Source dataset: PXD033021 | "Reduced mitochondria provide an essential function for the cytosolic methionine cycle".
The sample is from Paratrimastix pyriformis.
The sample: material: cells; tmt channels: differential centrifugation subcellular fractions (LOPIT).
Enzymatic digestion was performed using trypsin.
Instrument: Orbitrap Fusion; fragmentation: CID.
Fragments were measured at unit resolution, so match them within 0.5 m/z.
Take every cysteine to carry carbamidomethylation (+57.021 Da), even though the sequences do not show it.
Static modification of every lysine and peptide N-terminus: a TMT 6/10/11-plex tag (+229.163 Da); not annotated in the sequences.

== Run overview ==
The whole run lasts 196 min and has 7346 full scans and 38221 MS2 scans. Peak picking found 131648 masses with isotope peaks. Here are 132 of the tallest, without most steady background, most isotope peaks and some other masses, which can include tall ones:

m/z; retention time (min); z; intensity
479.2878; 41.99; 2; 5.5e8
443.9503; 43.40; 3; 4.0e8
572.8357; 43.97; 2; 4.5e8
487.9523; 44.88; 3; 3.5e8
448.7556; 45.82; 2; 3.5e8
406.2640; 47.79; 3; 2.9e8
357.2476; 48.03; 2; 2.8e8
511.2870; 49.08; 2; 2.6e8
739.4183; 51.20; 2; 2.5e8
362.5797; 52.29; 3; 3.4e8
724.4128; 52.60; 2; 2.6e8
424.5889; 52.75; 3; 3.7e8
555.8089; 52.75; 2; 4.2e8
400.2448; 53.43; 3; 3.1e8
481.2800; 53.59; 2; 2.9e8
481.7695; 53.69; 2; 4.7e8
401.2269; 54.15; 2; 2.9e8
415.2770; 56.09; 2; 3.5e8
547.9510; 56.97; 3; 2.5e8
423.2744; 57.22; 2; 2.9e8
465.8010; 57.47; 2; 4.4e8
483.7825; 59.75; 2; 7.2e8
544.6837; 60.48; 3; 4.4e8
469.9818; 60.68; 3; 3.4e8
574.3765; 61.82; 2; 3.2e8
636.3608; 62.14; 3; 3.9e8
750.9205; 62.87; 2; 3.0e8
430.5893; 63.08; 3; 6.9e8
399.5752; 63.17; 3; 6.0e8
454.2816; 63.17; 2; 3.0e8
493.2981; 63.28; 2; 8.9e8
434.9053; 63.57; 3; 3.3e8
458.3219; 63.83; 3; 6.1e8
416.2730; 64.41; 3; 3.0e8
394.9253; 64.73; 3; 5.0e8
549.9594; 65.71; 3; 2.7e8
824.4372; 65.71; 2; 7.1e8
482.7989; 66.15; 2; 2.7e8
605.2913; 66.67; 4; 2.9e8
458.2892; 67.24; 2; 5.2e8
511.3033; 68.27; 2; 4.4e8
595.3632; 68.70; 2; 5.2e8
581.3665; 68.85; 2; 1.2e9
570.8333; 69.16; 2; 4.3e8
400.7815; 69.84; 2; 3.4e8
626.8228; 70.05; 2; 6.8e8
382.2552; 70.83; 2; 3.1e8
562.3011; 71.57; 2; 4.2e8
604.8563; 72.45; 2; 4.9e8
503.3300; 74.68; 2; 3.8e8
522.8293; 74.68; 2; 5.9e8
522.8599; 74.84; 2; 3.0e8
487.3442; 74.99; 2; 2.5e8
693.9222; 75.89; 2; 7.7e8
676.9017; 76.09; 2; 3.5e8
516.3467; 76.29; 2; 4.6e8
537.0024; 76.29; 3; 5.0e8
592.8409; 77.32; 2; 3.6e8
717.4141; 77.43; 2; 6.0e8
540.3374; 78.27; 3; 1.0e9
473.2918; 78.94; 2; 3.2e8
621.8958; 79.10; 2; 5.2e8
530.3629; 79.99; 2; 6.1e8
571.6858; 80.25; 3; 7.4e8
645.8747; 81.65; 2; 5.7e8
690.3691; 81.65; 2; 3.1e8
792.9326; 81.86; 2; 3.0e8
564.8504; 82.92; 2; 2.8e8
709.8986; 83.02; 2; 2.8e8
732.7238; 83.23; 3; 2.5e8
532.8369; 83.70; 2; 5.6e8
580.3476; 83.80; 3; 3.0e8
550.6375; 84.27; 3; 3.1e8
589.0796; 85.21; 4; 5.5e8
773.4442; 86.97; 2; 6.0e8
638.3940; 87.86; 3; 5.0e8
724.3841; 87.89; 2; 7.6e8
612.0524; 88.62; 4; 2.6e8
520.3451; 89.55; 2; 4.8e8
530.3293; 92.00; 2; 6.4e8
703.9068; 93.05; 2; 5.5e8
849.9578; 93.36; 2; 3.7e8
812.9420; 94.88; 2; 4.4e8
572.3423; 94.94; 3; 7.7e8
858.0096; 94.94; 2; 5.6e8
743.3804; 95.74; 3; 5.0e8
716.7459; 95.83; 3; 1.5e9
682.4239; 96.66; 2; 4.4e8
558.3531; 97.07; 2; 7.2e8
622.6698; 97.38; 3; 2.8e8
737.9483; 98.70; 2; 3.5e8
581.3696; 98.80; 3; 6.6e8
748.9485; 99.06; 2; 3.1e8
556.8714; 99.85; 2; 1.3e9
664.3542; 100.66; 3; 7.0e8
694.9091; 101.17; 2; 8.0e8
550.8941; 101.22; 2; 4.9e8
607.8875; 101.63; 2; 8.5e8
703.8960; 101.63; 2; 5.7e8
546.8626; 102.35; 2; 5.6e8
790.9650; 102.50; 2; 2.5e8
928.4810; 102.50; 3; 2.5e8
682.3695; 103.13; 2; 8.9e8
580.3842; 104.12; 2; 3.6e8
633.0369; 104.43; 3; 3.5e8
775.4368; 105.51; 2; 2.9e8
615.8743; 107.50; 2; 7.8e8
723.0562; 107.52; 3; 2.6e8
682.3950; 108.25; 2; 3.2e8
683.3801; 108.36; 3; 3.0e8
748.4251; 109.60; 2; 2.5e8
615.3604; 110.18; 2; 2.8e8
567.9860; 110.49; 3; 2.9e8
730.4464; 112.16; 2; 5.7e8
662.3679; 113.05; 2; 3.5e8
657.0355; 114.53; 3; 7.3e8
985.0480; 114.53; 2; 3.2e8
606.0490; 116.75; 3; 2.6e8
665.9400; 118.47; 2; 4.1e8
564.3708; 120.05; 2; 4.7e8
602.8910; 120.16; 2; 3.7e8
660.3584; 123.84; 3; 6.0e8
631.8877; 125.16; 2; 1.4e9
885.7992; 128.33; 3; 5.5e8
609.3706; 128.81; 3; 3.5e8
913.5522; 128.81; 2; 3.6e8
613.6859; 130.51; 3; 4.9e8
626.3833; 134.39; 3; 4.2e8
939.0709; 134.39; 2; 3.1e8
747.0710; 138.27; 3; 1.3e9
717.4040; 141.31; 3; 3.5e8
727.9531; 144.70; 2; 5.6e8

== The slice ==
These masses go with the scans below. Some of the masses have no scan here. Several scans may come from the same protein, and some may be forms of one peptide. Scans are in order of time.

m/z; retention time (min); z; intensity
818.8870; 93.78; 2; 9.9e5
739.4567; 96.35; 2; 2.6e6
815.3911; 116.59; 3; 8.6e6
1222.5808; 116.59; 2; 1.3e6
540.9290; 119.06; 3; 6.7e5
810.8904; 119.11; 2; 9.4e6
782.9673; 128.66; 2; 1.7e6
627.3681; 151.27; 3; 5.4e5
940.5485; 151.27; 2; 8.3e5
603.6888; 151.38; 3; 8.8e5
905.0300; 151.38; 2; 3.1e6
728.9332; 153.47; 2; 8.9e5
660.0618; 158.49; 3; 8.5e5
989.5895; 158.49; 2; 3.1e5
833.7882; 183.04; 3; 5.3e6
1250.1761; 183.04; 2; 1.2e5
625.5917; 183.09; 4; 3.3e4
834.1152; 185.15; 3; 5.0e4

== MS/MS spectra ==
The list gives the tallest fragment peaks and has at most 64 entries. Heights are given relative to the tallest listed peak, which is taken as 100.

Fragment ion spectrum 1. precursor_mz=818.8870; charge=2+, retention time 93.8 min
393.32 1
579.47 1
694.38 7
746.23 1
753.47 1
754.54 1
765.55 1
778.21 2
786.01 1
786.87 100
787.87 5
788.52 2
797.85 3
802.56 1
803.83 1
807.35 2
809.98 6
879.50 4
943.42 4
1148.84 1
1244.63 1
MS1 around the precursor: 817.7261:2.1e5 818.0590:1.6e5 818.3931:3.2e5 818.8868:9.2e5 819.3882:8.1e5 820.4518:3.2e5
Ions assigned: b4 (694.38) | parent-H2O 2+ (809.98) | y7 (943.42)
Peptide matches: {"YSVDCFM(ox)NSLR": "90%"}

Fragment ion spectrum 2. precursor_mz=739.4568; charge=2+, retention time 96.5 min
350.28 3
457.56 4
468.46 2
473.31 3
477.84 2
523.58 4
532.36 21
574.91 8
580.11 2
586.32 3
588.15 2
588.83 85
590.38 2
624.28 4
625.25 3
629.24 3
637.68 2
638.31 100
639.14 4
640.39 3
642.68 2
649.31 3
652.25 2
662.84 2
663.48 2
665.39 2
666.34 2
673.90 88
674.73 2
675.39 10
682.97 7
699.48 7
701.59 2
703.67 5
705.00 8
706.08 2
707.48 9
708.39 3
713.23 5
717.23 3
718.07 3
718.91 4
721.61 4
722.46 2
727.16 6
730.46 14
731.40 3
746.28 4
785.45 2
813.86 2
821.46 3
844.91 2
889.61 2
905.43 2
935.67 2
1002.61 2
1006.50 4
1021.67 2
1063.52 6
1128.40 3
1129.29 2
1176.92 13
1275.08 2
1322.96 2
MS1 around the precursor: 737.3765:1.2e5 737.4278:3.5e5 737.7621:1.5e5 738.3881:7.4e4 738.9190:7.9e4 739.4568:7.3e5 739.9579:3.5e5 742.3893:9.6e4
Ions assigned: b11 2+ (638.31) | b12 2+ (673.90) | b10 2+ (588.83) | b9 2+ (532.36) | parent-H2O 2+ (730.46) | b10 (1176.92) | b9 (1063.52) | b8 (1006.50) | b6 (821.46) | y7-NH3 (640.39) | b7 (935.67)
Peptide matches: {"ARPAPVNAGIVAL": "99%"}

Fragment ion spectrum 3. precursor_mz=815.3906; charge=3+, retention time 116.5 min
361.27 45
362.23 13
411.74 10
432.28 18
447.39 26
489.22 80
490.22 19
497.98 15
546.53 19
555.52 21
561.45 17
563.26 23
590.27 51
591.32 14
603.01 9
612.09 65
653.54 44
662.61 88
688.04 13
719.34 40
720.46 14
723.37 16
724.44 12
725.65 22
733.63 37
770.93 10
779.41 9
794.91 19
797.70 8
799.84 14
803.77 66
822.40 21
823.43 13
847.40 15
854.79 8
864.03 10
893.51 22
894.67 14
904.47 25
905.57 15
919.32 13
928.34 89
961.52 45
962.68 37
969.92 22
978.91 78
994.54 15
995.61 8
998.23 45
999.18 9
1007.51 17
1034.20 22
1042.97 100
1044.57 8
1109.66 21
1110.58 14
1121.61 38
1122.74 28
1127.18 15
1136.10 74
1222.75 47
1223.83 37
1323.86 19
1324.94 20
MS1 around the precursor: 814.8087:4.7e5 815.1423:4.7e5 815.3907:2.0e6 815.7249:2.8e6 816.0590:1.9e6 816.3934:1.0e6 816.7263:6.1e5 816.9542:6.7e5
Ions assigned: b18 2+ (1042.97) | b15 2+ (928.34) | b10 2+ (662.61) | y4 (489.22) | b16 2+ (978.91) | y11 2+ (612.09) | y5 (590.27) | b9 or y11 (1222.75) | b17-H2O 2+ (998.23) | y9 (961.52) | y2 (361.27) | b10-H2O 2+ (653.54) | y6 (719.34) | y10 (1121.61) | b11-H2O 2+ (733.63) | y10 iso1 (1122.74) | y8 (904.47) | b3 (563.26) | b6 (893.51) | b8 (1109.66) | b5 (822.40) | y4 iso1 (490.22) | b10 (1323.86) | y3 (432.28) | y10 2+ (561.45) | b4 (723.37) | y8 iso1 (905.57) | b7 (994.54) | y7 (847.40) | y5 iso1 (591.32) | b13 2+ (799.84) | b8 iso1 (1110.58) | b6 iso1 (894.67) | y6 iso1 (720.46) | b5 iso1 (823.43) | y2 iso1 (362.23) | b12 2+ (770.93) | b7 iso1 (995.61)
Peptide matches: {"YAVCVATDLTCGGQETGAWR": "99%"}

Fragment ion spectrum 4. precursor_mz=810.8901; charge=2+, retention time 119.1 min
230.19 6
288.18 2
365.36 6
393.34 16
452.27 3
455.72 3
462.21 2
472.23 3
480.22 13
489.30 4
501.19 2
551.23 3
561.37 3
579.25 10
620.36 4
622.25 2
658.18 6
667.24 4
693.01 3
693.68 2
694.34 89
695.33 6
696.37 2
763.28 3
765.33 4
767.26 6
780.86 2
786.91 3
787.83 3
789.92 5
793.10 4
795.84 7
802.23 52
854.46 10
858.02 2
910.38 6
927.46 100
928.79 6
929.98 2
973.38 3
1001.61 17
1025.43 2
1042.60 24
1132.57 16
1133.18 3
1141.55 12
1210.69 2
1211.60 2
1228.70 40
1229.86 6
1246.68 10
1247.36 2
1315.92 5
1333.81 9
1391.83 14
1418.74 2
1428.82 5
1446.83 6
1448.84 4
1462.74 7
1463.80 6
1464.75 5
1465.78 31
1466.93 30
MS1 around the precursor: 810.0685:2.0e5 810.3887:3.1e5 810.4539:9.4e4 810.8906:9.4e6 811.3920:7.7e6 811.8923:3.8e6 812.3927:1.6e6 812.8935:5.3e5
Ions assigned: y7 (927.46) | b4 (694.34) | parent-H2O 2+ (802.23) | y10 (1228.70) | y8 (1042.60) | b6 (1001.61) | b1 (393.34) | b7 (1132.57) | b2 (480.22) | y9 (1141.55) | b3 (579.25) | b5 (854.46) | b8 (1246.68) | b9 (1333.81) | y10 iso1 (1229.86) | a1 (365.36) | b4 iso1 (695.33) | b10 (1446.83) | y7-NH3 (910.38) | b10-H2O (1428.82) | y4 (489.30) | y5 (620.36) | a2 (452.27) | b3-H2O (561.37) | y4-NH3 (472.23) | b2-H2O (462.21) | y10-H2O (1210.69) | y8-NH3 (1025.43) | y2 (288.18)
Peptide matches: {"YSVDCFMNSLR": "99%"}

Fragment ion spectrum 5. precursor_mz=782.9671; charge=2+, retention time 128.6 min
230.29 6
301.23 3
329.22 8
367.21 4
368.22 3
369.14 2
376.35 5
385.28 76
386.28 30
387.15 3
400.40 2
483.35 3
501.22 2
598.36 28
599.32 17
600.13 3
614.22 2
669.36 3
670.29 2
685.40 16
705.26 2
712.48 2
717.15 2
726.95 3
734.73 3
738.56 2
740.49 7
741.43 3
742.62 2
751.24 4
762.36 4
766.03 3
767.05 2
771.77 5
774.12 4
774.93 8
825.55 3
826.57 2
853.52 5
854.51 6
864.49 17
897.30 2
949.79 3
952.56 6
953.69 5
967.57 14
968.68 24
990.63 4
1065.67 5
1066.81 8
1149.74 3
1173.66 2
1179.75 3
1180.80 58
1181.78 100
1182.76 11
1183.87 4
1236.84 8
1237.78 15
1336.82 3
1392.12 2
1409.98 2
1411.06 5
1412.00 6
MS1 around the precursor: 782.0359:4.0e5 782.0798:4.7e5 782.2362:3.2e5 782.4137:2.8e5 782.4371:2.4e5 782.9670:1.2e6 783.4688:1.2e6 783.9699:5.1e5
Ions assigned: y3 (385.28) | b10 (1180.80) | b2 (386.28) | b4 (598.36) | y9 (967.57) | parent-NH3 2+ (774.93) | b1 (329.22) | y12 (1236.84) | b6 (740.49) | b8 (952.56) | b9 (1065.67) | b7 (853.52) | parent-H2O 2+ (774.12) | y3-H2O (367.21) | b5 (669.36) | a1 (301.23) | b2 iso1 (387.15) | y11 (1179.75) | b6 iso1 (741.43) | b3 (483.35) | b5 iso1 (670.29)
Peptide matches: {"VGPDAALVIDPLR": "99%"}

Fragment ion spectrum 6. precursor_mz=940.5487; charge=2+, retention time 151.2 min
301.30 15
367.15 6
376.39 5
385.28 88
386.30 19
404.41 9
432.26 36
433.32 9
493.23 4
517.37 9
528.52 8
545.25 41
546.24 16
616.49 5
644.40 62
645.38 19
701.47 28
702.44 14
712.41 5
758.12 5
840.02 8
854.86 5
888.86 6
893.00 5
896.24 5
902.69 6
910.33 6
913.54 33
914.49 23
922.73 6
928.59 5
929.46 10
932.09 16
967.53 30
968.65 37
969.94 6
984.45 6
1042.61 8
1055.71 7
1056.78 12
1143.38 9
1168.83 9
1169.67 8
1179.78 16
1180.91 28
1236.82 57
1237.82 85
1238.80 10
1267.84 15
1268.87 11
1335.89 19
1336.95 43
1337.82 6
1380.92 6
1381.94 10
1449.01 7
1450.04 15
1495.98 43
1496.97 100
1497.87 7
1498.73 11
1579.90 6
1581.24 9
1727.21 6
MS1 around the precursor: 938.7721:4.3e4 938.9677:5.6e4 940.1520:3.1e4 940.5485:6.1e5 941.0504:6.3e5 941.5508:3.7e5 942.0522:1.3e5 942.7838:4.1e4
Compared with scan 5, the neutral mass is about 315.16 Da heavier. The peaks in common include scan 5's y3, y9, y11 and y12. Shifted by that mass: that scan's b1 to 644.40 (b4 here), b2 to 701.47 (b5 here), b4 to 913.54 (b7 here), b5 to 984.45 (b8 here), b6 to 1055.71 (b9 here).
Ions assigned: y3 (385.28) | b4 (644.40) | y12 (1236.82) | b13 (1495.98) | b3 (545.25) | b2 (432.26) | b7 (913.54) | y9 (967.53) | b5 (701.47) | b7 iso1 (914.49) | b4 iso1 (645.38) | y13 (1335.89) | y3 iso1 (386.30) | b3 iso1 (546.24) | y11 (1179.78) | b1 (301.30) | b11 (1267.84) | b5 iso1 (702.44) | b11 iso1 (1268.87) | b2 iso1 (433.32) | a2 (404.41) | a3 (517.37) | b10 (1168.83) | y14 (1449.01) | b9 (1055.71) | b12 (1380.92) | b8 (984.45) | y15 (1579.90) | y3-H2O (367.15) | y6 (712.41) | a4 (616.49)
Peptide matches: {"AMLVGPDAALVIDPLR": "99%"}

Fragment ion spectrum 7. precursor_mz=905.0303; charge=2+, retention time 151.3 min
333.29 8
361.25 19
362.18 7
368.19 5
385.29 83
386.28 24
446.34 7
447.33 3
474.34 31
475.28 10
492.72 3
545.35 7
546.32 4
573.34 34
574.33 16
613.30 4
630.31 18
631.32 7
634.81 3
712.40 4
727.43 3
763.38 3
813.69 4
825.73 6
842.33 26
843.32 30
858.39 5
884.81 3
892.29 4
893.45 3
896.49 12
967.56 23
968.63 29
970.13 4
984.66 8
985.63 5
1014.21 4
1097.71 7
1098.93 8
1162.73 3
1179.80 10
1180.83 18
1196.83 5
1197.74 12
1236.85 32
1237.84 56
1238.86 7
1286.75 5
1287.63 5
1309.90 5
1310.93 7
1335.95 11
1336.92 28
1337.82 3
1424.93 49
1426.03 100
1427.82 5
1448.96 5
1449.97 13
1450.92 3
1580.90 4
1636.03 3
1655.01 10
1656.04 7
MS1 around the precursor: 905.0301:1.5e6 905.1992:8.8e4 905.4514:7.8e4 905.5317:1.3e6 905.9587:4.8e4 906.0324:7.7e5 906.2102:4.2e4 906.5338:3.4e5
Compared with scan 6, the neutral mass is about 71.04 Da lighter. The peaks in common include that scan's y3, y6, y9, y11, y12, y13 and y14. Moved by the same mass: scan 6's b2 to 361.25 (b1 here), b3 to 474.34 (b2 here), b4 to 573.34 (b3 here), b5 to 630.31 (b4 here), b7 to 842.33 (b6 here).
Ions assigned: y3 (385.29) | b12 (1424.93) | b3 (573.34) | y12 (1236.85) | b2 (474.34) | b6 (842.33) | y3 iso1 (386.28) | y9 (967.56) | b1 (361.25) | b4 (630.31) | b3 iso1 (574.33) | y13 (1335.95) | b2 iso1 (475.28) | y11 (1179.80) | b8 (984.66) | a1 (333.29) | a3 (545.35) | a2 (446.34) | b9 (1097.71) | b4 iso1 (631.32) | b1 iso1 (362.18) | y7 (825.73) | b10 (1196.83) | b11 (1309.90) | b8 iso1 (985.63) | y14 (1448.96) | y3-NH3 (368.19) | y6 (712.40) | y5 (613.30) | y11-NH3 (1162.73) | b5 (727.43)
Peptide matches: {"MLVGPDAALVIDPLR": "99%"}

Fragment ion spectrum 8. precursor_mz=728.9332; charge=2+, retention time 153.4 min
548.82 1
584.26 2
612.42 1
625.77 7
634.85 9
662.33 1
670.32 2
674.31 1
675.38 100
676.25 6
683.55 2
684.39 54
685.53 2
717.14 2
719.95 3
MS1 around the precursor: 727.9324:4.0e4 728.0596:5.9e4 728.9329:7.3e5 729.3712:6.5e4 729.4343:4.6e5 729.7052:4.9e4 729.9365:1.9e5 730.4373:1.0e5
Ions assigned: parent-H2O 2+ (719.95)
Peptide matches: {"LGLVQQVAETVA": "60%", "other": "40%"}

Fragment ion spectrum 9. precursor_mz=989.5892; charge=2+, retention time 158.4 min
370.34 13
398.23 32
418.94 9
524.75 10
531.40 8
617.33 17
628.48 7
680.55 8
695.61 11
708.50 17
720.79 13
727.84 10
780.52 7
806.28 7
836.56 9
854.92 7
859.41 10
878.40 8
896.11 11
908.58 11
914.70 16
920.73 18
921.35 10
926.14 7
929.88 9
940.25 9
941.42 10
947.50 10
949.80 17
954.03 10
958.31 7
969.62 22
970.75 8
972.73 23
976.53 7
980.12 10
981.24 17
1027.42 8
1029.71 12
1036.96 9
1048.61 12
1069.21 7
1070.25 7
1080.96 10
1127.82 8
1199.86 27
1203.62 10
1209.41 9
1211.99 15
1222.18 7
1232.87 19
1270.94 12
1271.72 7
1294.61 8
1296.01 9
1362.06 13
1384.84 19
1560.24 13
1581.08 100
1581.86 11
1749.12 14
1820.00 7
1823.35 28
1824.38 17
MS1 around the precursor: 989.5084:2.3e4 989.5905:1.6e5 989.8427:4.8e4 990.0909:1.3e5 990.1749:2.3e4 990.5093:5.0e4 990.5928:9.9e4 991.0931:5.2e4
Ions assigned: y15 (1581.08) | b2 (398.23) | y11 (1199.86) | y13 (1384.84) | b11 (1232.87) | b5 (708.50) | y5 (617.33) | b8 (949.80) | b12 (1362.06) | a2 (370.34) | b14 (1560.24) | y9 (1029.71) | y12 (1270.94) | b9 (1048.61) | y7 (859.41) | b7 (836.56) | a5 (680.55)
Peptide matches: {"PAPVNAGIVALEVVFPR": "99%"}

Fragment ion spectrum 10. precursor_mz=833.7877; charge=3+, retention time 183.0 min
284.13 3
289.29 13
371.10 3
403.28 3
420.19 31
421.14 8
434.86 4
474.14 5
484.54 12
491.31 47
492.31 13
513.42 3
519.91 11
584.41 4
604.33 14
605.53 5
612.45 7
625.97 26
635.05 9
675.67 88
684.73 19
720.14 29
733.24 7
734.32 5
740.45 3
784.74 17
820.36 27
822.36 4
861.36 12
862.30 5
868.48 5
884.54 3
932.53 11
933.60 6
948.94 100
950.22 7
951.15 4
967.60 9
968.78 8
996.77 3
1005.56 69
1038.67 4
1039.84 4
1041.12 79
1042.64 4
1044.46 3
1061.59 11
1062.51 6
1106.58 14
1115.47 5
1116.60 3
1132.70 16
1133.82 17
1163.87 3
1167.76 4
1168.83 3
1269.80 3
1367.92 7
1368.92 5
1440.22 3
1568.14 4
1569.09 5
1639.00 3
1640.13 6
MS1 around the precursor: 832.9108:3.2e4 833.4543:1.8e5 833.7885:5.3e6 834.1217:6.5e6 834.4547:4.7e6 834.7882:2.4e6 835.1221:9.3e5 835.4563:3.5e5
Ions assigned: b16 2+ (948.94) | b11-H2O 2+ (675.67) | y4 (491.31) | y3 (420.19) | b12 2+ (720.14) | b14 2+ (820.36) | b10-H2O 2+ (625.97) | b11 2+ (684.73) | b13 2+ (784.74) | y10 (1132.70) | b19 2+ (1106.58) | y5 (604.33) | y4 iso1 (492.31) | y2 (289.29) | b7 2+ (484.54) | y7 (861.36) | y8 (932.53) | y9 (1061.59) | b8 2+ (519.91) | b7 (967.60) | b10 2+ (635.05) | y3 iso1 (421.14) | b4 (612.45) | b11 (1367.92) | y6 (733.24) | y9 iso1 (1062.51) | y8 iso1 (933.60) | y5 iso1 (605.53) | b11 iso1 (1368.92) | y7 iso1 (862.30) | b6 (868.48) | b9 (1167.76) | b13 (1568.14) | b8 (1038.67) | b9 iso1 (1168.83) | b3 (513.42) | y9-NH3 (1044.46) | b5 (740.45) | b14 (1639.00) | y3-NH3 (403.28)
Peptide matches: {"LGLVQQVAETVAEAQELAMNR": "99%"}

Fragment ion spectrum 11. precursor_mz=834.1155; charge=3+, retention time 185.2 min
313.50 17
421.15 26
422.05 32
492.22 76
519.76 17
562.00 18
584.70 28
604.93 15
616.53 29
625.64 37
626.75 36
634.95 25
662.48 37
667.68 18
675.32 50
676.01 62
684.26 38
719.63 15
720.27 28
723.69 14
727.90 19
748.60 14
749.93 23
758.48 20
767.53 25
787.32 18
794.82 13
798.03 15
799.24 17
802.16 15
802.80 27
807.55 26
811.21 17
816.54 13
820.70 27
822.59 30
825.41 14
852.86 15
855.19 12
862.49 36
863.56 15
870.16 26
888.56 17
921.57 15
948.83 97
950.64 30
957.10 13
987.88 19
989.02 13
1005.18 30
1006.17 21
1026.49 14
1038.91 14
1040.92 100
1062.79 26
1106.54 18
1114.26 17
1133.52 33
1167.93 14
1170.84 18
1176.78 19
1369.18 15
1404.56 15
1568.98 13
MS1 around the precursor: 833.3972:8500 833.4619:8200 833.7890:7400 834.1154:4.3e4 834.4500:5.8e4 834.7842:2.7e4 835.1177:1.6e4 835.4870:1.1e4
Relative to scan 10, the neutral mass is about 0.98 Da heavier. The peaks in common include scan 10's b10 2+, b11 2+, b12 2+ and b16 2+.
Ions assigned: b18 2+ (1040.92) | b16 2+ (948.83) | y4 (492.22) | b11-H2O 2+ (675.32) | b11 2+ (684.26) | y7 (862.49) | y10 (1133.52) | b17 2+ (1005.18) | b7-NH3 (950.64) | b12 2+ (720.27) | y3 (421.15) | b10 2+ (634.95) | y14 2+ (767.53) | y14-H2O 2+ (758.48) | y12 2+ (667.68) | b14-H2O 2+ (811.21) | y7 iso1 (863.56)
Peptide matches: {"LGLVQQVAETVAEAQELAMN(deam)R": "85%", "other": "15%"}

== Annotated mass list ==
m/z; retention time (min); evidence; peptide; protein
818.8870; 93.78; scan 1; YSVDCFM(ox)NSLR; Narbonolide/10-deoxymethynolide synthase PikA1 (A0ABQ8U9J5)
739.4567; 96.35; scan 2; ARPAPVNAGIVAL; Narbonolide/10-deoxymethynolide synthase PikA1 (A0ABQ8U9J5)
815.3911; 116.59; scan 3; YAVCVATDLTCGGQETGAWR; Narbonolide/10-deoxymethynolide synthase PikA1 (A0ABQ8U9J5)
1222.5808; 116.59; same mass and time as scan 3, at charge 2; YAVCVATDLTCGGQETGAWR; Narbonolide/10-deoxymethynolide synthase PikA1 (A0ABQ8U9J5)
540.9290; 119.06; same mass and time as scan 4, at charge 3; YSVDCFMNSLR; Narbonolide/10-deoxymethynolide synthase PikA1 (A0ABQ8U9J5)
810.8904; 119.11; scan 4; YSVDCFMNSLR; Narbonolide/10-deoxymethynolide synthase PikA1 (A0ABQ8U9J5)
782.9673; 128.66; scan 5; VGPDAALVIDPLR; Narbonolide/10-deoxymethynolide synthase PikA1 (A0ABQ8U9J5)
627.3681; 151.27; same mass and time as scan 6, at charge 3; AMLVGPDAALVIDPLR; Narbonolide/10-deoxymethynolide synthase PikA1 (A0ABQ8U9J5)
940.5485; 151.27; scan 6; AMLVGPDAALVIDPLR; Narbonolide/10-deoxymethynolide synthase PikA1 (A0ABQ8U9J5)
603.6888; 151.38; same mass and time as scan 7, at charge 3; MLVGPDAALVIDPLR; Narbonolide/10-deoxymethynolide synthase PikA1 (A0ABQ8U9J5)
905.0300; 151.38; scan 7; MLVGPDAALVIDPLR; Narbonolide/10-deoxymethynolide synthase PikA1 (A0ABQ8U9J5)
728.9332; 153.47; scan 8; LGLVQQVAETVA (uncertain); Narbonolide/10-deoxymethynolide synthase PikA1 (A0ABQ8U9J5), if the peptide is right
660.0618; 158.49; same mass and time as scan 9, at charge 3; PAPVNAGIVALEVVFPR; Narbonolide/10-deoxymethynolide synthase PikA1 (A0ABQ8U9J5)
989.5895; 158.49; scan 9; PAPVNAGIVALEVVFPR; Narbonolide/10-deoxymethynolide synthase PikA1 (A0ABQ8U9J5)
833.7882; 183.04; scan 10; LGLVQQVAETVAEAQELAMNR; Narbonolide/10-deoxymethynolide synthase PikA1 (A0ABQ8U9J5)
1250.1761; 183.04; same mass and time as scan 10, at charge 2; LGLVQQVAETVAEAQELAMNR; Narbonolide/10-deoxymethynolide synthase PikA1 (A0ABQ8U9J5)
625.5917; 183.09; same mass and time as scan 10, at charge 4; LGLVQQVAETVAEAQELAMNR; Narbonolide/10-deoxymethynolide synthase PikA1 (A0ABQ8U9J5)
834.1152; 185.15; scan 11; LGLVQQVAETVAEAQELAMN(deam)R; Narbonolide/10-deoxymethynolide synthase PikA1 (A0ABQ8U9J5)

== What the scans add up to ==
- Scans 1, 2, 3, 4, 5, 6, 7, 9, 10 and 11: 8 peptides of Narbonolide/10-deoxymethynolide synthase PikA1 (PAPYR_8948, A0ABQ8U9J5). These scans cover residues 6573-6593, 6697-6715, 6838-6857, 6863-6878 and 6906-6916 of its 17079 residues. Scan 8 may belong here too.